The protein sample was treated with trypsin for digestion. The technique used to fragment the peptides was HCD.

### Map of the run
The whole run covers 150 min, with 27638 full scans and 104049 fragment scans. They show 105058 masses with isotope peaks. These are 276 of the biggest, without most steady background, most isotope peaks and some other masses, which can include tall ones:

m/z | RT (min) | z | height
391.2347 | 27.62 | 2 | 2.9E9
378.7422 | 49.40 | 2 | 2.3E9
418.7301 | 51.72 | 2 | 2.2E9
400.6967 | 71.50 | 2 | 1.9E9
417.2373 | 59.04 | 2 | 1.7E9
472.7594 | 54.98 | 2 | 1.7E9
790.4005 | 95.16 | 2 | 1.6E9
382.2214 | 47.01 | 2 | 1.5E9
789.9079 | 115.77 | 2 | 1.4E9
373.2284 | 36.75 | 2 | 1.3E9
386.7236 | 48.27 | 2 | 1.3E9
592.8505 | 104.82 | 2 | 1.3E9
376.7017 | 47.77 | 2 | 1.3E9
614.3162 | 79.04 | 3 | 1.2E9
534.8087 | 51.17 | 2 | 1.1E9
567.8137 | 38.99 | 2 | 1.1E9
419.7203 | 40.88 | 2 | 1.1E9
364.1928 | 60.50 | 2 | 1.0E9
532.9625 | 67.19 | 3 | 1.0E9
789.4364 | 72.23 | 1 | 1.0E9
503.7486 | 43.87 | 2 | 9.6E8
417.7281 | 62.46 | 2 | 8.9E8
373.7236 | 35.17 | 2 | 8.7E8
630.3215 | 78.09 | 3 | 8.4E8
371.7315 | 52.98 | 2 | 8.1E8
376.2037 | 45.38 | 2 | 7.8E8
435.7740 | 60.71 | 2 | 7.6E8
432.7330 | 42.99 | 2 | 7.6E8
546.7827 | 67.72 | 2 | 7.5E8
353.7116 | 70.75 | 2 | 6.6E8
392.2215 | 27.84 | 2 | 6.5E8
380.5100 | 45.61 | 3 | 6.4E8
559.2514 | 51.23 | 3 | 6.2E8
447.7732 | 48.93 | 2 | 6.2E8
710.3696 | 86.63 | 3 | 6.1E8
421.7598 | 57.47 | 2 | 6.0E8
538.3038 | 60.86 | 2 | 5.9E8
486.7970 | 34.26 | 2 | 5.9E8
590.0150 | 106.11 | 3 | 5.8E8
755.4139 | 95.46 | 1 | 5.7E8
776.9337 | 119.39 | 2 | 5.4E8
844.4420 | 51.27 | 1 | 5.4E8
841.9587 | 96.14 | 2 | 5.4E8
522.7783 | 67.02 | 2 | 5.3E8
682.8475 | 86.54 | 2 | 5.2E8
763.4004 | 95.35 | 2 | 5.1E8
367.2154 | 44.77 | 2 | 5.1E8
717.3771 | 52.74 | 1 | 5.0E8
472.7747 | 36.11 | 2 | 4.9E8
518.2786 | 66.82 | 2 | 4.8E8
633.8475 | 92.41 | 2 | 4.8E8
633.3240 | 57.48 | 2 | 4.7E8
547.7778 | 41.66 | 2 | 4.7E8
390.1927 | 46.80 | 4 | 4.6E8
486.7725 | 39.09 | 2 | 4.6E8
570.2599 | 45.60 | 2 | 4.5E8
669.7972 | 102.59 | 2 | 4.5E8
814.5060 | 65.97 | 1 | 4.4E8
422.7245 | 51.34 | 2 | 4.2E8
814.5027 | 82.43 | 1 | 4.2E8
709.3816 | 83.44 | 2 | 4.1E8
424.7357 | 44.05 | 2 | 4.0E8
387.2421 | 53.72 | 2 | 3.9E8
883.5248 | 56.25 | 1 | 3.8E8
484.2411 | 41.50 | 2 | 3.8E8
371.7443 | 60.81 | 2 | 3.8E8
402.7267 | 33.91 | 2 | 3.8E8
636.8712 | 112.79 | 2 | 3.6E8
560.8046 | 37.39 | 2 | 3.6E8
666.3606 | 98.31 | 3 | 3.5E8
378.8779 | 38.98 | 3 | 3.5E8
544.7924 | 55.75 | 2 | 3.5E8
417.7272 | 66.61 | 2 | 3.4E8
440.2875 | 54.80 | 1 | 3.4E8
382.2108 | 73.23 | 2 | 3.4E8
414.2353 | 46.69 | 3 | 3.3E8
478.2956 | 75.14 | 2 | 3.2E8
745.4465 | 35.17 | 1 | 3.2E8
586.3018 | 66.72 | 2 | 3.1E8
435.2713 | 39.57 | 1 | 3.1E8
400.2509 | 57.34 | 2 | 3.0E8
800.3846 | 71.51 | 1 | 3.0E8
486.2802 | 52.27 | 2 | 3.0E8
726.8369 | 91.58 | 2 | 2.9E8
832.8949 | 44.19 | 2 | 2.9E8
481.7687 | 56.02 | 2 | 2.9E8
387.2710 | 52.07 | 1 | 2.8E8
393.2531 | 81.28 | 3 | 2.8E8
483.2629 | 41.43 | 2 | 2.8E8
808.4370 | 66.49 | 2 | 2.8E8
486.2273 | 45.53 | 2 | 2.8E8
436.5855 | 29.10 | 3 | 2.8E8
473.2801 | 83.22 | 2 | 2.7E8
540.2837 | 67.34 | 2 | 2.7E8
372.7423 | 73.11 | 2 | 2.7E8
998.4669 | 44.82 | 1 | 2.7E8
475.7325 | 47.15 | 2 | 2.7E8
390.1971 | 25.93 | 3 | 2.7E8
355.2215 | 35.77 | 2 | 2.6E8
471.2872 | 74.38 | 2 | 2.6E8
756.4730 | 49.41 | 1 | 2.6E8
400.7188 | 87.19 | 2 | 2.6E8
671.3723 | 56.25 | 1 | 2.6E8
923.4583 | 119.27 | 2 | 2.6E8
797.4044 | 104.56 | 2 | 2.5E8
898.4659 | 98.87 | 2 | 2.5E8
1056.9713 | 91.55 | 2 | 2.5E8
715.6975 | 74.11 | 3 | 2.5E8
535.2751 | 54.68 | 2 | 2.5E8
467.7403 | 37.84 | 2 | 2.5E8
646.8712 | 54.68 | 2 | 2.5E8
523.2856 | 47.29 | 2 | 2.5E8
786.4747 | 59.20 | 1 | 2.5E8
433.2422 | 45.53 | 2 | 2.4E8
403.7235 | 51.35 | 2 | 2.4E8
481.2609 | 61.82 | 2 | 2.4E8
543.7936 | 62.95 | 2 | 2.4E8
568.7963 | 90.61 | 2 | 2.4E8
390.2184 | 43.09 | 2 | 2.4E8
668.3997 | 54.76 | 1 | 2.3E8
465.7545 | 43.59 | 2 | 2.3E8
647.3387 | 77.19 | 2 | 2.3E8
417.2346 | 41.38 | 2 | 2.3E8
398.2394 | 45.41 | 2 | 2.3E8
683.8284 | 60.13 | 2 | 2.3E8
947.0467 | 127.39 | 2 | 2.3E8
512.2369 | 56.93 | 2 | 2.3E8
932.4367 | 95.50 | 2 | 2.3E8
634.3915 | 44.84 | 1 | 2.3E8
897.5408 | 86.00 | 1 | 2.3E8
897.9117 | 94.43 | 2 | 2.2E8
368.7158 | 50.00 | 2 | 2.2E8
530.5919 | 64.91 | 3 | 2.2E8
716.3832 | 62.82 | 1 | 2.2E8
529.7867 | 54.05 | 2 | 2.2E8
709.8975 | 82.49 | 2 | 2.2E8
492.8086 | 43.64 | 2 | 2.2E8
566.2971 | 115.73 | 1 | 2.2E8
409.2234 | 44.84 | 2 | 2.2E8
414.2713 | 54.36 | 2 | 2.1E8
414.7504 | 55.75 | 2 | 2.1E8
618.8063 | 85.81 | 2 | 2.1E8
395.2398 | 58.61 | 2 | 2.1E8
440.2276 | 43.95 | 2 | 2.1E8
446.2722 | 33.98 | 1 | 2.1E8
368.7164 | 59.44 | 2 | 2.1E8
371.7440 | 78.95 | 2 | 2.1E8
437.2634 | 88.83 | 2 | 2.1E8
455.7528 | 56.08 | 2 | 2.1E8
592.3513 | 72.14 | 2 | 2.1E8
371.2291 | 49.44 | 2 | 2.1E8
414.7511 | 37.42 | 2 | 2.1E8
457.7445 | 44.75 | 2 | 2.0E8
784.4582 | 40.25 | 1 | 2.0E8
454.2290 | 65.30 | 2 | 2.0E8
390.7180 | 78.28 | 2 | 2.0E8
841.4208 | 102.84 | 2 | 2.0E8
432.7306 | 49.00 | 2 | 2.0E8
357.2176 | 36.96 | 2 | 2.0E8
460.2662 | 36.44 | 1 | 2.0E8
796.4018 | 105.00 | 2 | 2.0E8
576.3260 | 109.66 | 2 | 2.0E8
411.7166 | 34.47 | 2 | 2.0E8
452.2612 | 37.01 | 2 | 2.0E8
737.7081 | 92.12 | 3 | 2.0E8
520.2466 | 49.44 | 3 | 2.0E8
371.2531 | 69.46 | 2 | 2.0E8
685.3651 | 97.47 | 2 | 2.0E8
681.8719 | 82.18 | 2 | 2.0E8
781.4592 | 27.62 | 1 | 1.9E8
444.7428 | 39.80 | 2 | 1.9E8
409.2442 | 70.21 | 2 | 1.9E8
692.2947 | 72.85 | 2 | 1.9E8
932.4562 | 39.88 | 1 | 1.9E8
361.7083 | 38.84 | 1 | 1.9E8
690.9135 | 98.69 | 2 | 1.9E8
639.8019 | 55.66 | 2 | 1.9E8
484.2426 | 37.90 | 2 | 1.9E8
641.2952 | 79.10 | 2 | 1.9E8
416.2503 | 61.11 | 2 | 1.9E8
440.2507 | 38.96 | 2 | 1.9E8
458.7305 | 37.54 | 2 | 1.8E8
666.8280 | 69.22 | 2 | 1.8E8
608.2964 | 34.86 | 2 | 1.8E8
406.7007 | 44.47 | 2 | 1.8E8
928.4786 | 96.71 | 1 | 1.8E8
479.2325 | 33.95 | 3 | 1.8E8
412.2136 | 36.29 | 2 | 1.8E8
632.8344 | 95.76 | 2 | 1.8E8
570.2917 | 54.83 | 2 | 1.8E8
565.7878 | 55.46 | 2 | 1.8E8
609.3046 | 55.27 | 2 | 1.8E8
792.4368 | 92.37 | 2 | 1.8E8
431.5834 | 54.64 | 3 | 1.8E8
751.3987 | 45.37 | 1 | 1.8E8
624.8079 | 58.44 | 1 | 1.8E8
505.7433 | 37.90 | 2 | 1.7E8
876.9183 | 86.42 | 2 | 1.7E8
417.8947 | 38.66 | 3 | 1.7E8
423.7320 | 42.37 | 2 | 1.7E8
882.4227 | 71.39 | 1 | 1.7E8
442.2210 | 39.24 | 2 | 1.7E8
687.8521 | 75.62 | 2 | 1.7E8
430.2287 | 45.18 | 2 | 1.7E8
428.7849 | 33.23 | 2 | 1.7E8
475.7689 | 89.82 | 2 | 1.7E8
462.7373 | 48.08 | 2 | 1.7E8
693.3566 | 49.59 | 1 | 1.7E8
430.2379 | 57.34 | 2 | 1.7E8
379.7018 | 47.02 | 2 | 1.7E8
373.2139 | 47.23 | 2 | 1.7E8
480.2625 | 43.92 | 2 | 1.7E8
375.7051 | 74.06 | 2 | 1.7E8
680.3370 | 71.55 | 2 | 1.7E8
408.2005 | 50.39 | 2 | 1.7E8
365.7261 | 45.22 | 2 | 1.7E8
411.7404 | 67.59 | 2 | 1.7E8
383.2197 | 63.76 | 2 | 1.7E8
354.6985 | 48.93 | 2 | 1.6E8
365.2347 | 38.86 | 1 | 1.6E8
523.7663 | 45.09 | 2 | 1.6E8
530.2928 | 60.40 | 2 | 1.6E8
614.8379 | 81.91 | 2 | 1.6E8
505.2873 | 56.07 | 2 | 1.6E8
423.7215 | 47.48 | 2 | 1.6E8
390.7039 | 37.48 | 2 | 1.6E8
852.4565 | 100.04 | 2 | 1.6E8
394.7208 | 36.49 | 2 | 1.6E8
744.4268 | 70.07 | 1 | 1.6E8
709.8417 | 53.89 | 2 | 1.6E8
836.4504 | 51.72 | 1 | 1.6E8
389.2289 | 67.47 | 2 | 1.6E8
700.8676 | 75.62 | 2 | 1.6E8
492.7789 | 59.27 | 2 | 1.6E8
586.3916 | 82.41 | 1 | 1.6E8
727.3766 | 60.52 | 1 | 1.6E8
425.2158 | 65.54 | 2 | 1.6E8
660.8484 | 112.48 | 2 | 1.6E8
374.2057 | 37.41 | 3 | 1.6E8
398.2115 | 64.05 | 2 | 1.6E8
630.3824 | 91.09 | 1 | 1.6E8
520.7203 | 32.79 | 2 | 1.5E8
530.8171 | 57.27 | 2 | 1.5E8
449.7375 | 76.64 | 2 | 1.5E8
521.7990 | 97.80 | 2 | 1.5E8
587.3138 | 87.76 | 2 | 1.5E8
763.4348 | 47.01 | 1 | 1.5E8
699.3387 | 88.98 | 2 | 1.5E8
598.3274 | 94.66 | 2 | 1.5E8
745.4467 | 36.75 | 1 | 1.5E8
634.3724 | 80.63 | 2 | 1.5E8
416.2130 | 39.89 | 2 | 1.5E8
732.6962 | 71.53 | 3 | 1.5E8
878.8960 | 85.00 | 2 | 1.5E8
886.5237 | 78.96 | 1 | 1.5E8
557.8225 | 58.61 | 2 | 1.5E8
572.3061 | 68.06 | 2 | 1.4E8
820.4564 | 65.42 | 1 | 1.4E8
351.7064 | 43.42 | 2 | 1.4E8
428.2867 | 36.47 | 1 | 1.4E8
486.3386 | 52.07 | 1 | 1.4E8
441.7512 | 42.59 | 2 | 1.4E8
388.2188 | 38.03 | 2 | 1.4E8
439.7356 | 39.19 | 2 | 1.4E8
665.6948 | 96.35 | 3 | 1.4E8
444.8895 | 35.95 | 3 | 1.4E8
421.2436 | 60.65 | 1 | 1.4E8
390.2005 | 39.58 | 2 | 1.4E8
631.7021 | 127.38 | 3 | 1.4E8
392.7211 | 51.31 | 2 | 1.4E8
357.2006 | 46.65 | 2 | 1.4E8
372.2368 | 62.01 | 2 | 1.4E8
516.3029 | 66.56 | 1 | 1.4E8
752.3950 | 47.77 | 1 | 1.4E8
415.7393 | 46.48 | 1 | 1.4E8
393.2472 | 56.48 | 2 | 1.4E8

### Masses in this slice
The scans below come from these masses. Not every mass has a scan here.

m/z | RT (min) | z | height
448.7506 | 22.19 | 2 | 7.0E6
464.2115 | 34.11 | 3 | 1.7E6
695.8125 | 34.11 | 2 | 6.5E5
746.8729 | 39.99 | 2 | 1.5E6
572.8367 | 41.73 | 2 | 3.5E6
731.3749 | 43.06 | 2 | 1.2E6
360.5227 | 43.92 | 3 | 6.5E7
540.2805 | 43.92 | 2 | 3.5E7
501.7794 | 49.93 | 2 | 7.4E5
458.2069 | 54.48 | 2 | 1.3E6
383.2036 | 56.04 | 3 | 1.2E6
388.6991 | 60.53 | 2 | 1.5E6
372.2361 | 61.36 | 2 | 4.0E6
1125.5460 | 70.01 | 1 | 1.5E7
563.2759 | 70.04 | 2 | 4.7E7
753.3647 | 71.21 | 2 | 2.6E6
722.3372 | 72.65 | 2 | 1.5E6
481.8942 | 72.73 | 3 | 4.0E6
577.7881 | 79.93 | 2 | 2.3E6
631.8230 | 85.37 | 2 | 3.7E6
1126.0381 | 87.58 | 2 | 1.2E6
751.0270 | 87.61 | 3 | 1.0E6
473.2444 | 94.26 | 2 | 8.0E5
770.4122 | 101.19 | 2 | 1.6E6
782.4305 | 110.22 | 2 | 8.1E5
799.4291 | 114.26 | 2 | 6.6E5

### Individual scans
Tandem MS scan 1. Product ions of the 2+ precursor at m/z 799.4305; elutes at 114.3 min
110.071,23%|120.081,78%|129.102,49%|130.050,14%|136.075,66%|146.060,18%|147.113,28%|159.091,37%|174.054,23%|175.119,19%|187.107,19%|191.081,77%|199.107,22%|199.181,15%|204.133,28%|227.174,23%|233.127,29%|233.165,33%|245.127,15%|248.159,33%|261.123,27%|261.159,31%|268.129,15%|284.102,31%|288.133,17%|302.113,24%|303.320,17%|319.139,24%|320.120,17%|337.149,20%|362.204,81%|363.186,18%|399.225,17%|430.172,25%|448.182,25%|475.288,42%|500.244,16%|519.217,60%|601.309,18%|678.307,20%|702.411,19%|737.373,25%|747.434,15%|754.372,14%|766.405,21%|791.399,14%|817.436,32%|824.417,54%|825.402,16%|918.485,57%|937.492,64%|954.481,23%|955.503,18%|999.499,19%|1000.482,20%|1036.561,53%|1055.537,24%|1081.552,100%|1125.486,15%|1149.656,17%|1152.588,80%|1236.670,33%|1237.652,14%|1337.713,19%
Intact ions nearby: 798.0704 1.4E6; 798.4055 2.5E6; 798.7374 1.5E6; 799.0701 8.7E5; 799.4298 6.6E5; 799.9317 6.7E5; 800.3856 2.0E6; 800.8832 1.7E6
Annotation:
- y1 +K, 147.11
- y2 +T, 248.16
- y3 +D, 363.19
- y6 +NFI, 737.37
- y7 +S, 824.42
- y8 +L, 937.49
- y9 +V, 1036.56
- y10 +L, 1149.66
- y11 +S, 1236.67
- y12 +T, 1337.71
- b2 +YP, 261.12
- y1-18, 129.10
- a2, 233.13
- int PTSL, 399.23
- imm(F), 120.08
- imm(Y), 136.08
Ranking:
1) YPTSLVLSNFIDTK [0.99]

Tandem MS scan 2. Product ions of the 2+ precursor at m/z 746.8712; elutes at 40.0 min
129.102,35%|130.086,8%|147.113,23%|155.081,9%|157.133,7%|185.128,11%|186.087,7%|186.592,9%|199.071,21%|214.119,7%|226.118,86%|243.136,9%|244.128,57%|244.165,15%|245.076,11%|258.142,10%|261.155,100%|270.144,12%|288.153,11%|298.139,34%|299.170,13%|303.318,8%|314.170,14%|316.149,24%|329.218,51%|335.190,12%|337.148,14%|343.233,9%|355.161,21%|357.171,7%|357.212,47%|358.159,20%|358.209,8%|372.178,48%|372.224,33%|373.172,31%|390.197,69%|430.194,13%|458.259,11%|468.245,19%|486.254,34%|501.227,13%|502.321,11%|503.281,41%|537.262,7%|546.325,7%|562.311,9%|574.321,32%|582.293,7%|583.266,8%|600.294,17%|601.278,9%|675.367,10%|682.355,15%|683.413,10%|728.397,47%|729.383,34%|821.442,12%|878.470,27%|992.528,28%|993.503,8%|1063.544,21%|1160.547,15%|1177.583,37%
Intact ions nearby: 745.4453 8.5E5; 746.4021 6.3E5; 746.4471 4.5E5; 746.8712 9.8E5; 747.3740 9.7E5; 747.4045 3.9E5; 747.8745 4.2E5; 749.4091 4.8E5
Annotation:
- y1 +K, 147.11
- y3 +PQ, 372.22
- y7, 821.44
- y8 +G, 878.47
- y9 +N, 992.53
- y10 +A, 1063.54
- y11 +N, 1177.58
- y13(2+) +SV, 682.36
- b3 +(ac)-SSV, 316.15
- b4 +N, 430.19
- b5 +A, 501.23
- y1-18, 129.10
- y1-17, 130.09
- y2-17, 258.14
- y11-17, 1160.55
- b2-18, 199.07
- b3-18, 298.14
- b12-17(2+), 601.28
- a3, 288.15
Ranking:
1) (ac)-SSVNANGGYTKPQK [0.99]

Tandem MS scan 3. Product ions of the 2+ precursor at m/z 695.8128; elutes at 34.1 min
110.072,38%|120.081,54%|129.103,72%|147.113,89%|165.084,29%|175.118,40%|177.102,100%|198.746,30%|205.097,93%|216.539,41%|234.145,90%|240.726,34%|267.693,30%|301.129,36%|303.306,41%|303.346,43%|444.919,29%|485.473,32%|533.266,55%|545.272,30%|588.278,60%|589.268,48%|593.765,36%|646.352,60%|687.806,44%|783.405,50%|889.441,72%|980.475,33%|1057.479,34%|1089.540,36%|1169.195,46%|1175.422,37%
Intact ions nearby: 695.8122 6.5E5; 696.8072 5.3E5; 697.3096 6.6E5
Annotation:
- y1 +K, 147.11
- y2 +S, 234.15
- y5 +NNA, 533.27
- y6 +I, 646.35
- y7 +H, 783.41
- y9 +NC(cam), 1057.48
- y10(2+) +E, 593.77
- b2 +GF, 205.10
- y1-18, 129.10
- a2, 177.10
- imm(H), 110.07
- imm(F), 120.08
Ranking:
1) GFENC(cam)HINNASK [0.99]

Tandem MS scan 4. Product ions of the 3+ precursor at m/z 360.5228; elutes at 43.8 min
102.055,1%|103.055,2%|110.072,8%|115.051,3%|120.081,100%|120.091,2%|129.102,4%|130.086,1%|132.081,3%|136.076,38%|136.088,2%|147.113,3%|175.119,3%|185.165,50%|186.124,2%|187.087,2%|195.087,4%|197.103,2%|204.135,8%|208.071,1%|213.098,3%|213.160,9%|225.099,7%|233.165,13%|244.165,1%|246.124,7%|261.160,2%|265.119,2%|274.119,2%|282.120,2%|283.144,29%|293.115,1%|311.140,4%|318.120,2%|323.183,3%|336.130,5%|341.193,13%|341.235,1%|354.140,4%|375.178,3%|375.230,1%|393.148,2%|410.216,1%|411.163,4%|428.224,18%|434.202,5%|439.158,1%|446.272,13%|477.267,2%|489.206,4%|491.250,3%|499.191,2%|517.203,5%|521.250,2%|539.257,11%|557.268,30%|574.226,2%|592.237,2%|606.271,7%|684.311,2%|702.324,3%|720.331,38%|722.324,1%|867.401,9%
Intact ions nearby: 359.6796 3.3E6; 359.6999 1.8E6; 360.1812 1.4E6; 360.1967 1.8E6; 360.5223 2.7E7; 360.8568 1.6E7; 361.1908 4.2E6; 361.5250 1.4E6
Annotation:
- y1 +K, 147.11
- y2 +G, 204.14
- y3 +H, 341.19
- y4 +S, 428.22
- y5 +E, 557.27
- y6 +Y, 720.33
- y7 +F, 867.40
- y7(2+), 434.20
- b2 +VI, 213.16
- y1-18, 129.10
- y1-17, 130.09
- y2-18, 186.12
- y3-18, 323.18
- y4-18, 410.22
- y5-18, 539.26
- y6-18, 702.32
- a2, 185.17
- int HG, 195.09
- int SH-28, 197.10
- int SH, 225.10
- int IF-28, 233.17
- int IF, 261.16
- int YE-28, 265.12
- int SHG, 282.12
- int FY-28, 283.14
- int YE, 293.12
- int FY, 311.14
- int ESH-18, 336.13
- int ESH, 354.14
- int ESHG, 411.16
- int YESH, 517.20
- imm(E), 102.06
- imm(H), 110.07
- imm(F), 120.08
- imm(Y), 136.08
Ranking:
1) VIFYESHGK [0.99]

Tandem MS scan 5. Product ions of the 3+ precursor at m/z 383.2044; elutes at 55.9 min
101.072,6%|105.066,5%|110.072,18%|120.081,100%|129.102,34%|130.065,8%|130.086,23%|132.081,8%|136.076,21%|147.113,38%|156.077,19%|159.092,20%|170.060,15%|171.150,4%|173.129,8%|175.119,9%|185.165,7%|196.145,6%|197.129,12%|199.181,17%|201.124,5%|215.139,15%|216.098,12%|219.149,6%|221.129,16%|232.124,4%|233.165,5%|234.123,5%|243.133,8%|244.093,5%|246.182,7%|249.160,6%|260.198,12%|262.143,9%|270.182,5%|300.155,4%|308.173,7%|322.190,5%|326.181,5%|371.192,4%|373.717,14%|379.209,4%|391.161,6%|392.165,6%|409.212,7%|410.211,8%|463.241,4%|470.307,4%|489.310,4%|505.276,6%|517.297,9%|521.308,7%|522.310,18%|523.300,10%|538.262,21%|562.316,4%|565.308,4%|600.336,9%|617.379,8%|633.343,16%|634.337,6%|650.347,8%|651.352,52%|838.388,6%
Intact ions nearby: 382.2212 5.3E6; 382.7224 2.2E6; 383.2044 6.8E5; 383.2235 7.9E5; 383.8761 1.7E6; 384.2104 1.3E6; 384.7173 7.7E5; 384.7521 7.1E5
Annotation:
- y1 +H, 156.08
- y3 +AV, 326.18
- y4 +H, 463.24
- y4(2+), 232.12
- y5 +V, 562.32
- y6 +A, 633.34
- y7(2+) +I, 373.72
- y3-18, 308.17
- imm(Q), 101.07
- imm(H), 110.07
- imm(W), 159.09
Ranking:
1) WSQIAVHAVH [0.90]

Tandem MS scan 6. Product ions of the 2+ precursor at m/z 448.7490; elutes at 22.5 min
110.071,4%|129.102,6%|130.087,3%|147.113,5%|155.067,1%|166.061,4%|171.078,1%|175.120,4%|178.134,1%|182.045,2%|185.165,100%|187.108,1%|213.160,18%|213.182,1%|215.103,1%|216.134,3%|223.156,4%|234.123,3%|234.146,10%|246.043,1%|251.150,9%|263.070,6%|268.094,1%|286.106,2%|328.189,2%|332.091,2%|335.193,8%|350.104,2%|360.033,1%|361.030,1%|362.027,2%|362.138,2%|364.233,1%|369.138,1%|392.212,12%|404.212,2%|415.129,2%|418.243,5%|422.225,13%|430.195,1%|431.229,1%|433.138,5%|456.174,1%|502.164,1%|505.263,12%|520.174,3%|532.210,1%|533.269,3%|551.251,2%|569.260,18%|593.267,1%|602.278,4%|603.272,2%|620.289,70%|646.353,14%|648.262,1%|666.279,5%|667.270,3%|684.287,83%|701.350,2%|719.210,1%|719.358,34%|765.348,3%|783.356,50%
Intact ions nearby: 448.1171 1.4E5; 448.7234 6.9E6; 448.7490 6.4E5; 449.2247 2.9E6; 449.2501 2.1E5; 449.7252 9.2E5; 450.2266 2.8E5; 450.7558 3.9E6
Annotation:
- y1 +R, 175.12
- y3 +KD, 418.24
- y4 +D, 533.27
- y5 +L, 646.35
- y6(2+) +H, 392.21
- b2 +LH, 251.15
- b3 +L, 364.23
- a2, 223.16
- imm(H), 110.07
Ranking:
1) LHLDKDR [0.70]

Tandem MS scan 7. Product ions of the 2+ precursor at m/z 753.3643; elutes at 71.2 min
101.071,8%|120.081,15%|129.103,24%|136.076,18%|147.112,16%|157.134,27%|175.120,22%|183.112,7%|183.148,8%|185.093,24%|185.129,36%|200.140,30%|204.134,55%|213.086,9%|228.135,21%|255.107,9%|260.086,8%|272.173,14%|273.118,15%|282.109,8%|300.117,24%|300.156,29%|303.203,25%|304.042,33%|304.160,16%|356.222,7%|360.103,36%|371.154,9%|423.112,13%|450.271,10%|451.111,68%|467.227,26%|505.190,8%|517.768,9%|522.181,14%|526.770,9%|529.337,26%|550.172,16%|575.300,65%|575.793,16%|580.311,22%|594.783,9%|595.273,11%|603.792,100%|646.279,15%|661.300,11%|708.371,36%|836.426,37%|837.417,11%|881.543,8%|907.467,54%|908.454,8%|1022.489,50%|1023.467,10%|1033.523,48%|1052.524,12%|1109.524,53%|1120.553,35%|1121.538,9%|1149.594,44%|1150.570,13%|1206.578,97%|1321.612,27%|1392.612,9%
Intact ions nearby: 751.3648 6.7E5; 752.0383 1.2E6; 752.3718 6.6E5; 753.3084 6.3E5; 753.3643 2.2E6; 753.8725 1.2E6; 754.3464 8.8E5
Annotation:
- y1 +R, 175.12
- y2 +E, 304.16
- y3 +Y, 467.23
- y4 +L, 580.31
- y5 +Q, 708.37
- y6 +Q, 836.43
- y7 +A, 907.47
- y8 +D, 1022.49
- y9 +S, 1109.52
- y10 +P, 1206.58
- y10(2+), 603.79
- y11 +D, 1321.61
- y11(2+), 661.30
- b2 +LA, 185.13
- b3 +D, 300.16
- y10-18(2+), 594.78
- y10-17(2+), 595.27
- a2, 157.13
- int PS, 185.09
- int DP, 213.09
- int DPS-18, 282.11
- int DPS, 300.12
- int ADPS, 371.15
- imm(Q), 101.07
- imm(Y), 136.08
Ranking:
1) LADPSDAQQLYER [0.99]

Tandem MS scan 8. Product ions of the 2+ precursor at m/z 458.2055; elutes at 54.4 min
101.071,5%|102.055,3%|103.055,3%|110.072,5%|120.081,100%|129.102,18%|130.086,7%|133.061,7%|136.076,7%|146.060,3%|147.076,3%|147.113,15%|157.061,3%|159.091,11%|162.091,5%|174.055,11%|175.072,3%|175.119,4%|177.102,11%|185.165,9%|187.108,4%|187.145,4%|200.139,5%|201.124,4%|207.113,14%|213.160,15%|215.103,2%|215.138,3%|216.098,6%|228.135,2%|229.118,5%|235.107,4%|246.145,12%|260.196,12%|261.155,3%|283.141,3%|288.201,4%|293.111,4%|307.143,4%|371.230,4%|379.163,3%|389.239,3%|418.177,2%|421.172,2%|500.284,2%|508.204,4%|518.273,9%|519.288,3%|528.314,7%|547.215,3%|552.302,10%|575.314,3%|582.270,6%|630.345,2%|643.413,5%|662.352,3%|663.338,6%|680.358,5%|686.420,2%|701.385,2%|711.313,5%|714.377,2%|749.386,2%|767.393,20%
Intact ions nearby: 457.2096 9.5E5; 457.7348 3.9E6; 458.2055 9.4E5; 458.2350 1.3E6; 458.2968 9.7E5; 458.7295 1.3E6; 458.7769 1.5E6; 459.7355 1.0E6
Annotation:
- y1 +K, 147.11
- y2 +C(cam), 307.14
- y5 +FQE, 711.31
- y1-18, 129.10
- y1-17, 130.09
- y3-18, 418.18
- y4-17, 547.22
- a2, 177.10
- imm(Q), 101.07
- imm(E), 102.06
- imm(F), 120.08
Ranking:
1) GFFQEC(cam)K [0.85]

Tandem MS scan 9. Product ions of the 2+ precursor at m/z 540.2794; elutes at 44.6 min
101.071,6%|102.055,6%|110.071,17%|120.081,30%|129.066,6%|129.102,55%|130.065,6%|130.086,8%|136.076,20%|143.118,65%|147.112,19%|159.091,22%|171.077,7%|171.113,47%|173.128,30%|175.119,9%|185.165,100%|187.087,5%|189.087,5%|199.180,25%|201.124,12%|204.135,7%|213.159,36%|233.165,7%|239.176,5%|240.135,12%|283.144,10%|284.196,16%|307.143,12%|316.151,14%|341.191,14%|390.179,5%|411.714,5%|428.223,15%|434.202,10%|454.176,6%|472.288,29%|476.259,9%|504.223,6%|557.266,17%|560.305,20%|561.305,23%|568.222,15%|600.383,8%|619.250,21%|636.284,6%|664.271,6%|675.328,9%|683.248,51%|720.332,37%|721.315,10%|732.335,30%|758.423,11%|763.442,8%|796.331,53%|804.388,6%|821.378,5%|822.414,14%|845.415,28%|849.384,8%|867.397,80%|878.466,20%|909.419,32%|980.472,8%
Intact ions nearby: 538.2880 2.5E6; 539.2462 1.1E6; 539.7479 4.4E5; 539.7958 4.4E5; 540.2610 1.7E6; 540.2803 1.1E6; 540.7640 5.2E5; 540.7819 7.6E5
Same neutral mass as scan 4, at another charge. Recurring here: scan 4's y1, y2, y3, y4, y5, y6, y7 and y7(2+).
Annotation:
- y1 +K, 147.11
- y2 +G, 204.14
- y3 +H, 341.19
- y4 +S, 428.22
- y5 +E, 557.27
- y6 +Y, 720.33
- y7 +F, 867.40
- y7(2+), 434.20
- y8 +I, 980.47
- b2 +VI, 213.16
- y1-18, 129.10
- y1-17, 130.09
- y7-18, 849.38
- a2, 185.17
- imm(E), 102.06
- imm(H), 110.07
- imm(F), 120.08
- imm(Y), 136.08
Ranking:
1) VIFYESHGK [0.99]

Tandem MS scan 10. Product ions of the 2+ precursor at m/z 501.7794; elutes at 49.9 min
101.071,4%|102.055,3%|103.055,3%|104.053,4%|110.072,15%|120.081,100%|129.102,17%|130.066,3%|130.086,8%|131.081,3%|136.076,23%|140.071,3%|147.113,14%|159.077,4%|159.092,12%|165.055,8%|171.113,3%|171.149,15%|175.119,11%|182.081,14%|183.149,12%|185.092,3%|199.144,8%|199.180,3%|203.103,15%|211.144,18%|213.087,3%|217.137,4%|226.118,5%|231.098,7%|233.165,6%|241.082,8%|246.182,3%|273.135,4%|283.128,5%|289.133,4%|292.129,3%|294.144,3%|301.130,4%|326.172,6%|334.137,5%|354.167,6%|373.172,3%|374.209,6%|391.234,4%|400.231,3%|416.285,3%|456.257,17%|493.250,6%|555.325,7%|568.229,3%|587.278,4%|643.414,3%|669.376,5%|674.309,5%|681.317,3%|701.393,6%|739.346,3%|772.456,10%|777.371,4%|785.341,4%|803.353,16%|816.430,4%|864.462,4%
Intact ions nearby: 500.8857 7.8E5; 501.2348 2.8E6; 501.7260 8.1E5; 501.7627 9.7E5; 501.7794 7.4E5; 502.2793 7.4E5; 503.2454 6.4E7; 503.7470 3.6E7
Annotation:
- y1 +K, 147.11
- y2 +V, 246.18
- y4 +AV, 416.29
- y6 +NL, 643.41
- y7 +E, 772.46
- b2 +TE, 231.10
- y1-18, 129.10
- y1-17, 130.09
- b2-18, 213.09
- a2, 203.10
- imm(E), 102.06
Ranking:
1) TEENLAVVK [0.90]

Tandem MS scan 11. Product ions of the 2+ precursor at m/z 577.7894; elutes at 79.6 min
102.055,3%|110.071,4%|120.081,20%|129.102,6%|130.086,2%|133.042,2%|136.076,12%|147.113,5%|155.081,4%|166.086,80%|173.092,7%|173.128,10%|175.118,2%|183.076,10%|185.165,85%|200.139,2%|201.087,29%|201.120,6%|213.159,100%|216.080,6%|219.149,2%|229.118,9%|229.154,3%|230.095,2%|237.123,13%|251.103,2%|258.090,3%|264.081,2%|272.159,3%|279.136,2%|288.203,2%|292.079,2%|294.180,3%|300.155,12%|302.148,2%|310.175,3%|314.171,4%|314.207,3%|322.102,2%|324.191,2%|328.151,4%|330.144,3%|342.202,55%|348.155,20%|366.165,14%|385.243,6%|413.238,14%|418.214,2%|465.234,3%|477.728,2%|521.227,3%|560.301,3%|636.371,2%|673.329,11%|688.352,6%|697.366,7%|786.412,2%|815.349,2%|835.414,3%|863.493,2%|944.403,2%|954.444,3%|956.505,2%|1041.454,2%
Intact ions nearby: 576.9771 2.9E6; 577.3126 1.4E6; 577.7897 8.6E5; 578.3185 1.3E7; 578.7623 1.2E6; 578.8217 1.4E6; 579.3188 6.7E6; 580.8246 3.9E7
Annotation:
- y1 +K, 147.11
- y2 +Y, 310.18
- y5 +VNI, 636.37
- y7 +NI, 863.49
- b2 +C(cam)M, 292.08
- y1-18, 129.10
- y1-17, 130.09
- a1, 133.04
- a2, 264.08
- imm(Y), 136.08
Ranking:
1) C(cam)MNIVNIYK [0.90]

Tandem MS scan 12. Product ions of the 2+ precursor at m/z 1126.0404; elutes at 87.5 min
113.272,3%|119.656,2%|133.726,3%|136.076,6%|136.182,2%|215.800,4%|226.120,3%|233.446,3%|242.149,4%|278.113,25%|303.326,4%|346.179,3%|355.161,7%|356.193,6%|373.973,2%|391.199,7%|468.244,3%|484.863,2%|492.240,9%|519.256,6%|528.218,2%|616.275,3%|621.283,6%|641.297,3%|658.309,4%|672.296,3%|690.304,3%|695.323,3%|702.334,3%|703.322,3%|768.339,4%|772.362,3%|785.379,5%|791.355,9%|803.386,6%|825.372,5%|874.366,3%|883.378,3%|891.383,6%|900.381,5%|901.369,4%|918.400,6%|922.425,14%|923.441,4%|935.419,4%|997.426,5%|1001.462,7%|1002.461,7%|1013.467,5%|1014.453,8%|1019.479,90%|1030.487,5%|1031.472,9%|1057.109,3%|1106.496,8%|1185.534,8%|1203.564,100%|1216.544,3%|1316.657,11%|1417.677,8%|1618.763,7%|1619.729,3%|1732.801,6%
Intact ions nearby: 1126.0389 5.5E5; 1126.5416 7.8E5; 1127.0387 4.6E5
Annotation:
- y5, 492.24
- y6 +E, 621.28
- y8 +GF, 825.37
- y9 +P, 922.43
- y10 +P, 1019.48
- y11 +S, 1106.50
- y12 +P, 1203.56
- y13 +L, 1316.66
- y14 +T, 1417.68
- y16 +SN, 1618.76
- y17 +N, 1732.80
- b2 +YN, 278.11
- b3 +I, 391.20
- b4 +Q, 519.26
- b8, 935.42
- y10-18, 1001.46
- y10-17, 1002.46
- b5-17, 616.28
- b8-17, 918.40
- b9-18, 1030.49
- b9-17, 1031.47
- int IQ, 242.15
- int NIQ, 356.19
- imm(Y), 136.08
Ranking:
1) YNIQNSNTLPSPPGFEGNSSK [0.99]

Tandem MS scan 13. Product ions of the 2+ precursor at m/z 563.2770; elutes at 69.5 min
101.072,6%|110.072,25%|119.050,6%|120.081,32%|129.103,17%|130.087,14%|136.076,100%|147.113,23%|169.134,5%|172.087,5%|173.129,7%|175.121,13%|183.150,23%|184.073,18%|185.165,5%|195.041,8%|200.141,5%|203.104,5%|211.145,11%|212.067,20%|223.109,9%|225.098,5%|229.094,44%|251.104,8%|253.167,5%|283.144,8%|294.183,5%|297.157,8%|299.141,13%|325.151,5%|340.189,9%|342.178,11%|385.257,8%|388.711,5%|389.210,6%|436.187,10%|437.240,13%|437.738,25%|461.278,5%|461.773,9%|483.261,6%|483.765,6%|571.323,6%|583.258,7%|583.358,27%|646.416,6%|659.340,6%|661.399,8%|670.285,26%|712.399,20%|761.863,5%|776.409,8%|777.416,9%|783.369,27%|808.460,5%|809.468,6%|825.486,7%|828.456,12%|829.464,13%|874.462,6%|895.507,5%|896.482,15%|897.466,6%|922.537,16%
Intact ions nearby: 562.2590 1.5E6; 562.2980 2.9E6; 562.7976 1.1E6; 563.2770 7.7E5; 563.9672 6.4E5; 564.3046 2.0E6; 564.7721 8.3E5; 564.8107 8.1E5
Annotation:
- y1 +K, 147.11
- y3 +C(cam)E, 436.19
- y4 +F, 583.26
- y5 +S, 670.29
- y6 +I, 783.37
- b2 +NN, 229.09
- b3 +I, 342.18
- y1-18, 129.10
- y1-17, 130.09
- b2-17, 212.07
- b3-17, 325.15
- int IISF, 461.28
- imm(F), 120.08
Ranking:
1) NNIISFC(cam)EK at M+1 [0.99]

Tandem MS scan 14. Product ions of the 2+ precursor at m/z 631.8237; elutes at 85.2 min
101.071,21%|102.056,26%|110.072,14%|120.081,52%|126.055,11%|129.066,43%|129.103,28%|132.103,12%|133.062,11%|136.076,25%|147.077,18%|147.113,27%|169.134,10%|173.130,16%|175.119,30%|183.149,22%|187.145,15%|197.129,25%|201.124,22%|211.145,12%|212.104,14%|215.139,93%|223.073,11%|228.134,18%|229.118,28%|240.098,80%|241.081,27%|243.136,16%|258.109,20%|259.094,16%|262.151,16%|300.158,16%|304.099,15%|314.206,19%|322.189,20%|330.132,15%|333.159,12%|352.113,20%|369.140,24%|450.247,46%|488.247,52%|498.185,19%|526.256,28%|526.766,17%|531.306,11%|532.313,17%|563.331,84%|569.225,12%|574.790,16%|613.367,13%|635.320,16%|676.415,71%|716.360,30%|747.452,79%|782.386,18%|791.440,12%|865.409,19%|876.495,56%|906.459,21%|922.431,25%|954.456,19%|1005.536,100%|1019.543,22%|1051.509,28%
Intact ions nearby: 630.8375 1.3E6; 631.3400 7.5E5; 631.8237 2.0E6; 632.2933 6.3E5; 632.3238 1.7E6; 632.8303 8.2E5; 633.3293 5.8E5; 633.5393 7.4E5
Annotation:
- y1 +R, 175.12
- y2 +F, 322.19
- y3 +Q, 450.25
- y4 +L, 563.33
- y5 +L, 676.42
- y6 +A, 747.45
- y7 +E, 876.50
- y8 +E, 1005.54
- b2 +EQ, 258.11
- b2-18, 240.10
- b2-17, 241.08
- b3-18, 369.14
- b4-18, 498.19
- b5-18, 569.23
- a1, 102.06
- int EE, 259.09
- int EEA, 330.13
- imm(Q), 101.07
- imm(F), 120.08
Ranking:
1) EQEEALLQFR [0.99]

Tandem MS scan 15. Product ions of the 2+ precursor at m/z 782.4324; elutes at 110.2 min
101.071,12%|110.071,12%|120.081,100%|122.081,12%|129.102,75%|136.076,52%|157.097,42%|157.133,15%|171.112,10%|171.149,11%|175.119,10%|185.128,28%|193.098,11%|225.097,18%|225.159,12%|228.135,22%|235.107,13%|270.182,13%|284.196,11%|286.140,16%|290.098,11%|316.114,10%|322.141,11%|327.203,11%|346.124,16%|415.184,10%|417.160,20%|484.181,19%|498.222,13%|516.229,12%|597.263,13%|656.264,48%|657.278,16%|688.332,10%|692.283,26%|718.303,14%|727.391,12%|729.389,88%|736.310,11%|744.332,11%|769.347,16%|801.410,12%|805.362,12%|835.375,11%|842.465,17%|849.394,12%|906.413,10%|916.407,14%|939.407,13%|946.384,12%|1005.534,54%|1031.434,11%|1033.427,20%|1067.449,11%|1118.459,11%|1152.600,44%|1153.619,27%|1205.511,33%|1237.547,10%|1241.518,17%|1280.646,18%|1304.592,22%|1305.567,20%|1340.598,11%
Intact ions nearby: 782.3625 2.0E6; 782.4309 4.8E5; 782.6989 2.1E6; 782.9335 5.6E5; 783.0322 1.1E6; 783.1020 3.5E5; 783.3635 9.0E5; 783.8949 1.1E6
Annotation:
- y1 +R, 175.12
- y6, 729.39
- y7 +I, 842.47
- y8 +Y, 1005.53
- y9 +F, 1152.60
- y10 +Q, 1280.65
- b2 +AL, 185.13
- b3 +V, 284.20
- a2, 157.13
- imm(Q), 101.07
- imm(F), 120.08
- imm(Y), 136.08
Ranking:
1) ALVQFYIPQEISR [0.99]

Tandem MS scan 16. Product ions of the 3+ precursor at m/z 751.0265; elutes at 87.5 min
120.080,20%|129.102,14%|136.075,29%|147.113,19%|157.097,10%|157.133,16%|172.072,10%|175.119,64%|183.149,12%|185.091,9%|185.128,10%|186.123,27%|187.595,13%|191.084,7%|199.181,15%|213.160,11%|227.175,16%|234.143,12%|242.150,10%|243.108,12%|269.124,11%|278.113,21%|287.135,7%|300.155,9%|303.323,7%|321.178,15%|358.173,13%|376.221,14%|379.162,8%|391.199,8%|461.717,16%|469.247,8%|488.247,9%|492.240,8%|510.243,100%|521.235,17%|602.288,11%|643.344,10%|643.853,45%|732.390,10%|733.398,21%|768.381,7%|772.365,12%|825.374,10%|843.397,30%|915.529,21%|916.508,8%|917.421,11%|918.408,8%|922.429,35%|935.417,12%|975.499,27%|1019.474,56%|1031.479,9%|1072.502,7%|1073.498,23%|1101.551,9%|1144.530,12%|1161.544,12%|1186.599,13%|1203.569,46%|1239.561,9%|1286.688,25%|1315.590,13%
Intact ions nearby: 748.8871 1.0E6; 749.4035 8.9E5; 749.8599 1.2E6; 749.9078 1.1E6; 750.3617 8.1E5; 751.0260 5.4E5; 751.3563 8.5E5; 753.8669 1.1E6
Same neutral mass as scan 12, at another charge and at about the same time. Recurring here: scan 12's b2, b3, b8, y5, y8, y9, y10 and y12.
Annotation:
- y1 +K, 147.11
- y2 +S, 234.14
- y3 +S, 321.18
- y5 +GN, 492.24
- y8 +GFE, 825.37
- y9 +P, 922.43
- y9(2+), 461.72
- y10 +P, 1019.47
- y10(2+), 510.24
- y12 +PS, 1203.57
- y12(2+), 602.29
- b2 +YN, 278.11
- b3 +I, 391.20
- b8, 935.42
- y1-18, 129.10
- b8-18, 917.42
- b8-17, 918.41
- b9-17, 1031.48
- imm(F), 120.08
- imm(Y), 136.08
Ranking:
1) YNIQNSNTLPSPPGFEGNSSK [0.99]

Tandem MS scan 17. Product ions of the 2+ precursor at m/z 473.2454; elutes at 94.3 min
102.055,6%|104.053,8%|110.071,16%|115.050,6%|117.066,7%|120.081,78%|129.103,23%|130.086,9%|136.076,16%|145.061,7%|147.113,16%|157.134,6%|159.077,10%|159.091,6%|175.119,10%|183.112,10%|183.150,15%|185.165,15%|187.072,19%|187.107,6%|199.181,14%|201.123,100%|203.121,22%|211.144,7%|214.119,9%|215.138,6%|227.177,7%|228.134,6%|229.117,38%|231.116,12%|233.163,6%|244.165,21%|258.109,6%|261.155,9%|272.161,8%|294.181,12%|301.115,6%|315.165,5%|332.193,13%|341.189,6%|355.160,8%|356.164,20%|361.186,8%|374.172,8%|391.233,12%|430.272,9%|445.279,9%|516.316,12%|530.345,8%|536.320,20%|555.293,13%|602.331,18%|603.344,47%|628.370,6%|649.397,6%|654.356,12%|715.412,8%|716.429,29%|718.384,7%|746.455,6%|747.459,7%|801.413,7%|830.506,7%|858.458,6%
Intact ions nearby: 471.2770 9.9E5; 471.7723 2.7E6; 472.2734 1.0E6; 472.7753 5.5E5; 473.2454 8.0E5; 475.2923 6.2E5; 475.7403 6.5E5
Annotation:
- y1 +K, 147.11
- y2 +F, 294.18
- y4 +NF, 555.29
- y5 +V, 654.36
- y7 +GF, 858.46
- b2 +SG, 145.06
- y1-18, 129.10
- y1-17, 130.09
- a2, 117.07
- imm(F), 120.08
Ranking:
1) SGFVNFFK [0.99]

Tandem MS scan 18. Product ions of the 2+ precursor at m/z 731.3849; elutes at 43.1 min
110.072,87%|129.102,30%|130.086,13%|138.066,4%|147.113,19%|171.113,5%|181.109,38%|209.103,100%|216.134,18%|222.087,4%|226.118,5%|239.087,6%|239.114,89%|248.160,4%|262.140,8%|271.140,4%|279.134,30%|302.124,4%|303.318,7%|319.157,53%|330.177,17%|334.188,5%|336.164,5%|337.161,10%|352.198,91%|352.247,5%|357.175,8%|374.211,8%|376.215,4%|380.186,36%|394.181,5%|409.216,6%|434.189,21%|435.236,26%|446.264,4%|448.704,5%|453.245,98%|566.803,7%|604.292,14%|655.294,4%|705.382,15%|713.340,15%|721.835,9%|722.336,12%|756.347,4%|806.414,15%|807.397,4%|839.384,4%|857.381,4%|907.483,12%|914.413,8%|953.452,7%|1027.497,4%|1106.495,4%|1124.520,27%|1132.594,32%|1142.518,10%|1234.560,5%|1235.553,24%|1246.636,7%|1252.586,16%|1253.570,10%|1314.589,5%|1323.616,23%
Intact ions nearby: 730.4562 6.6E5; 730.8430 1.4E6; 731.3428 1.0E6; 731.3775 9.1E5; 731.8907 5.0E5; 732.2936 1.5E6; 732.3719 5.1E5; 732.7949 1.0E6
Annotation:
- y1 +K, 147.11
- y2 +T, 248.16
- y6, 705.38
- y8 +TT, 907.48
- y10 +PQ, 1132.59
- y10(2+), 566.80
- y11 +N, 1246.64
- b2 +SK, 216.13
- b3 +N, 330.18
- y1-18, 129.10
- y1-17, 130.09
- b4-18, 409.22
Ranking:
1) SKNPQTTPVNFTK [0.90]

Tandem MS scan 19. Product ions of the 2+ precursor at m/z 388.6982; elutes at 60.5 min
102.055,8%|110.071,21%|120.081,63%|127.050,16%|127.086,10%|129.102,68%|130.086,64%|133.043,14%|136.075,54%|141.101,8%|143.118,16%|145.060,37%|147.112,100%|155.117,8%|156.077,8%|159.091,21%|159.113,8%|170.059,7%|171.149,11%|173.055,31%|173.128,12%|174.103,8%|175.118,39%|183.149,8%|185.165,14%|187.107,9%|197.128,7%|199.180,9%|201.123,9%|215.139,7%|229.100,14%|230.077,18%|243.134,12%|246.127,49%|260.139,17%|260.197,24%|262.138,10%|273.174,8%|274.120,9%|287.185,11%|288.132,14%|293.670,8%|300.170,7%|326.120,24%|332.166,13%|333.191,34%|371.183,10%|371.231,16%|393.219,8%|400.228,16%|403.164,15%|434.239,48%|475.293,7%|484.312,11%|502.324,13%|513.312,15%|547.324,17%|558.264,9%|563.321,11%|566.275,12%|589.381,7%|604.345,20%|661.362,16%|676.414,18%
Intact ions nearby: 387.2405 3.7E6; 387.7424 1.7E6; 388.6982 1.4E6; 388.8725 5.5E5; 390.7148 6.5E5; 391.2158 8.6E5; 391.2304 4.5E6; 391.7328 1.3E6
Annotation:
- y1 +K, 147.11
- y2 +W, 333.19
- y3 +T, 434.24
- y4 +L, 547.32
- y5 +G, 604.35
- y6 +G, 661.36
- b2 +DG, 173.06
- b3 +G, 230.08
- y1-18, 129.10
- y1-17, 130.09
- y5-18(2+), 293.67
- a2, 145.06
- imm(W), 159.09
Ranking:
1) DGGLTWK [0.99]

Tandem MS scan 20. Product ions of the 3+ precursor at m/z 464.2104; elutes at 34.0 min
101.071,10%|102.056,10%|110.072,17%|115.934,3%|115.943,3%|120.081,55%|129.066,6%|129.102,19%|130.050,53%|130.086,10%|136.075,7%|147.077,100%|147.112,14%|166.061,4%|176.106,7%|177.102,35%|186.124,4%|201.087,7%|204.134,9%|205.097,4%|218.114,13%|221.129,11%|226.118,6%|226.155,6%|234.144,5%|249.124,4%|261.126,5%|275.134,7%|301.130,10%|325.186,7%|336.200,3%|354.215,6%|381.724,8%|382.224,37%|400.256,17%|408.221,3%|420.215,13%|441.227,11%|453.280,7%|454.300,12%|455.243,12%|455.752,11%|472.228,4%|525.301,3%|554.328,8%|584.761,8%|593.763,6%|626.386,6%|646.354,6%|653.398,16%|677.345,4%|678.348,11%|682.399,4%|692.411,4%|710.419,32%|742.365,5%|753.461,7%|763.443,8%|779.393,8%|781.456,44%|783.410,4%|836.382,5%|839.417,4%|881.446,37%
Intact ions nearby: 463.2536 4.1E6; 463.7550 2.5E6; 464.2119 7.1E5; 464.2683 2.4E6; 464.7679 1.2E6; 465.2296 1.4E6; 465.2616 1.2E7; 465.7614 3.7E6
Same neutral mass as scan 3, in a different charge state and at about the same time. Recurring here: that scan's b2, y1, y2, y6, y7 and y10(2+).
Annotation:
- y1 +K, 147.11
- y2 +S, 234.14
- y6, 646.35
- y7 +H, 783.41
- y8(2+) +C(cam), 472.23
- y10(2+) +EN, 593.76
- b2 +GF, 205.10
- y1-18, 129.10
- y1-17, 130.09
- y10-18(2+), 584.76
- a2, 177.10
- imm(E), 102.06
- imm(H), 110.07
- imm(F), 120.08
Ranking:
1) GFENC(cam)HINNASK [0.99]

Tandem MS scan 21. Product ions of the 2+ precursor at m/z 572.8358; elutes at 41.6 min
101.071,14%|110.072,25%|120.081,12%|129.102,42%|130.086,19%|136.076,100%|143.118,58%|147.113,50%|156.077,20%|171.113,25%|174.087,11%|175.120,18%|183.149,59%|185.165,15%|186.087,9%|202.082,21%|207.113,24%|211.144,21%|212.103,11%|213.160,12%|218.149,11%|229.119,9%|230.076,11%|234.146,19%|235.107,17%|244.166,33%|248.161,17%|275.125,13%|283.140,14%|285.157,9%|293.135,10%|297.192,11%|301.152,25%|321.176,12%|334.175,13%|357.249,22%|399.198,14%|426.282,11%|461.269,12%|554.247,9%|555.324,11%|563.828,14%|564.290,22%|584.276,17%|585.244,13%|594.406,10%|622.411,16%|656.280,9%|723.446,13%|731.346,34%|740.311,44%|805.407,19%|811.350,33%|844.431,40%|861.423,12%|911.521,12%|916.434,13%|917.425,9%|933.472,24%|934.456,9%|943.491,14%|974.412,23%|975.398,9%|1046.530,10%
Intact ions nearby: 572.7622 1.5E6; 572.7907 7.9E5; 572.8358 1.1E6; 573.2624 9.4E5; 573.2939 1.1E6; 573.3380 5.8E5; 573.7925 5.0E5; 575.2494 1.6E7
Annotation:
- y1 +K, 147.11
- y2 +S, 234.15
- y3 +S, 321.18
- b4, 426.28
- b6 +PV, 622.41
- b7 +T, 723.45
- b9 +TS, 911.52
- y1-18, 129.10
- y1-17, 130.09
- a6, 594.41
- parent-18(2+), 563.83
Ranking:
1) RGVLPVTTSSK [0.85]

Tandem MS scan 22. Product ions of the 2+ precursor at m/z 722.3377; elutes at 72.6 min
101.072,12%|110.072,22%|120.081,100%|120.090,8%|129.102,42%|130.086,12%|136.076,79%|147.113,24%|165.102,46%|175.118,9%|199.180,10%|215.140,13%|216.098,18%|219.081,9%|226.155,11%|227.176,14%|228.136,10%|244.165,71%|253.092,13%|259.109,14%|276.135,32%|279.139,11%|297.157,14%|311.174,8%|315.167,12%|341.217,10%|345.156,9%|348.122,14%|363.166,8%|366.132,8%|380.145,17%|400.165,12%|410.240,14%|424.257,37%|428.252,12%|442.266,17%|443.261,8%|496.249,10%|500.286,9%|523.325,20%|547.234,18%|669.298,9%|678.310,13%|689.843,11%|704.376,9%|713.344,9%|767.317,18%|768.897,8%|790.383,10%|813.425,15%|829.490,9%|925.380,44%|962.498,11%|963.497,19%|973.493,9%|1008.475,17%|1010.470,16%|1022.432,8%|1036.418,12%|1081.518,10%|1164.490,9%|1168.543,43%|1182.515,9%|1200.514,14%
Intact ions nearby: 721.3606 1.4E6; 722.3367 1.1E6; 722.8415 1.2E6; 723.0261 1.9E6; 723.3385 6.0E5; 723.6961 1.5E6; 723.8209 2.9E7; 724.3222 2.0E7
Annotation:
- y1 +K, 147.11
- y2 +P, 244.17
- y4 +HD, 496.25
- y6 +FF, 790.38
- y8 +GY, 1010.47
- y9 +A, 1081.52
- y10 +S, 1168.54
- b2 +FQ, 276.14
- b3 +S, 363.17
- b10, 1200.51
- y1-18, 129.10
- y1-17, 130.09
- y2-18, 226.16
- b2-17, 259.11
- b3-18, 345.16
- b10-18, 1182.52
- int QS, 216.10
- int HD, 253.09
- int FHD, 400.17
- imm(Q), 101.07
- imm(H), 110.07
- imm(F), 120.08
- imm(Y), 136.08
Ranking:
1) FQSAGYFFHDPK [0.99]

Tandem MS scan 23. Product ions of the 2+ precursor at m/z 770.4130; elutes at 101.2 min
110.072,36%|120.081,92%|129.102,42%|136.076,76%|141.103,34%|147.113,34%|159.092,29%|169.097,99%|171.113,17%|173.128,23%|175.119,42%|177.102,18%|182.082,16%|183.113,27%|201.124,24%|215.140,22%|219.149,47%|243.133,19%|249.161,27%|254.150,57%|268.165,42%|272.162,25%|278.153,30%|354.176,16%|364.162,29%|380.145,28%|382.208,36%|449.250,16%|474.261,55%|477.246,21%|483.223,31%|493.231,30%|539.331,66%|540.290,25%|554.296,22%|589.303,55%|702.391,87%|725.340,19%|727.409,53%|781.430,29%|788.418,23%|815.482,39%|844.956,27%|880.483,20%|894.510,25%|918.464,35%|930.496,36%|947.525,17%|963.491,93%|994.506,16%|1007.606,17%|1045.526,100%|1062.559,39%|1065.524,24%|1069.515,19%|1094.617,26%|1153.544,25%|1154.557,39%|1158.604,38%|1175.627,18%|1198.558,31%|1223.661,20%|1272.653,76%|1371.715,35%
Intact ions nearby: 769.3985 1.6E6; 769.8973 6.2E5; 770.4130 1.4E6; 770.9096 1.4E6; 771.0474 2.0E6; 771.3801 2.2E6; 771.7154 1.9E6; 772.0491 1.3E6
Annotation:
- y1 +R, 175.12
- y5, 589.30
- y6 +L, 702.39
- y7 +I, 815.48
- y8 +D, 930.50
- y9 +D, 1045.53
- y10 +L, 1158.60
- y11 +N, 1272.65
- y12 +V, 1371.72
- b2 +PA, 169.10
- b3 +V, 268.17
- b4 +N, 382.21
- b7 +LDD, 725.34
- a2, 141.10
- int LGT-18, 254.15
- int LGT, 272.16
Ranking:
1) PAVNLDDILGTQQR [0.99]

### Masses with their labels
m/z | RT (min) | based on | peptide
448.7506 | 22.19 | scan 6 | LHLDKDR (uncertain)
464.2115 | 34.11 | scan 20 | GFENC(cam)HINNASK
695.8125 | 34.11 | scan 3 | GFENC(cam)HINNASK
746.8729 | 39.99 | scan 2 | (ac)-SSVNANGGYTKPQK
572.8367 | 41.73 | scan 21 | RGVLPVTTSSK
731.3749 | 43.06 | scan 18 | SKNPQTTPVNFTK
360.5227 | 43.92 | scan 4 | VIFYESHGK
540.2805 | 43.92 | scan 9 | VIFYESHGK
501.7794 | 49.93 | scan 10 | TEENLAVVK
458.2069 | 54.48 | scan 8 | GFFQEC(cam)K
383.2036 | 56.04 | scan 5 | WSQIAVHAVH
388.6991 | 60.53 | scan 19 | DGGLTWK
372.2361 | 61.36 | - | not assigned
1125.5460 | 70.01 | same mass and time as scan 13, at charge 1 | NNIISFC(cam)EK at M+1
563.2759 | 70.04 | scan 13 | NNIISFC(cam)EK at M+1
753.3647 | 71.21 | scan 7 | LADPSDAQQLYER
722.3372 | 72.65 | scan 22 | FQSAGYFFHDPK
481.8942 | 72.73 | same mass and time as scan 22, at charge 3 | FQSAGYFFHDPK
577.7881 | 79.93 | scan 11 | C(cam)MNIVNIYK
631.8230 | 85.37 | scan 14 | EQEEALLQFR
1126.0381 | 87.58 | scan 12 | YNIQNSNTLPSPPGFEGNSSK
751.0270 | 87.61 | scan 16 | YNIQNSNTLPSPPGFEGNSSK
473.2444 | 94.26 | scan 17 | SGFVNFFK
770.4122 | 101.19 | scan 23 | PAVNLDDILGTQQR
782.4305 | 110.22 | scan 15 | ALVQFYIPQEISR
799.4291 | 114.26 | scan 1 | YPTSLVLSNFIDTK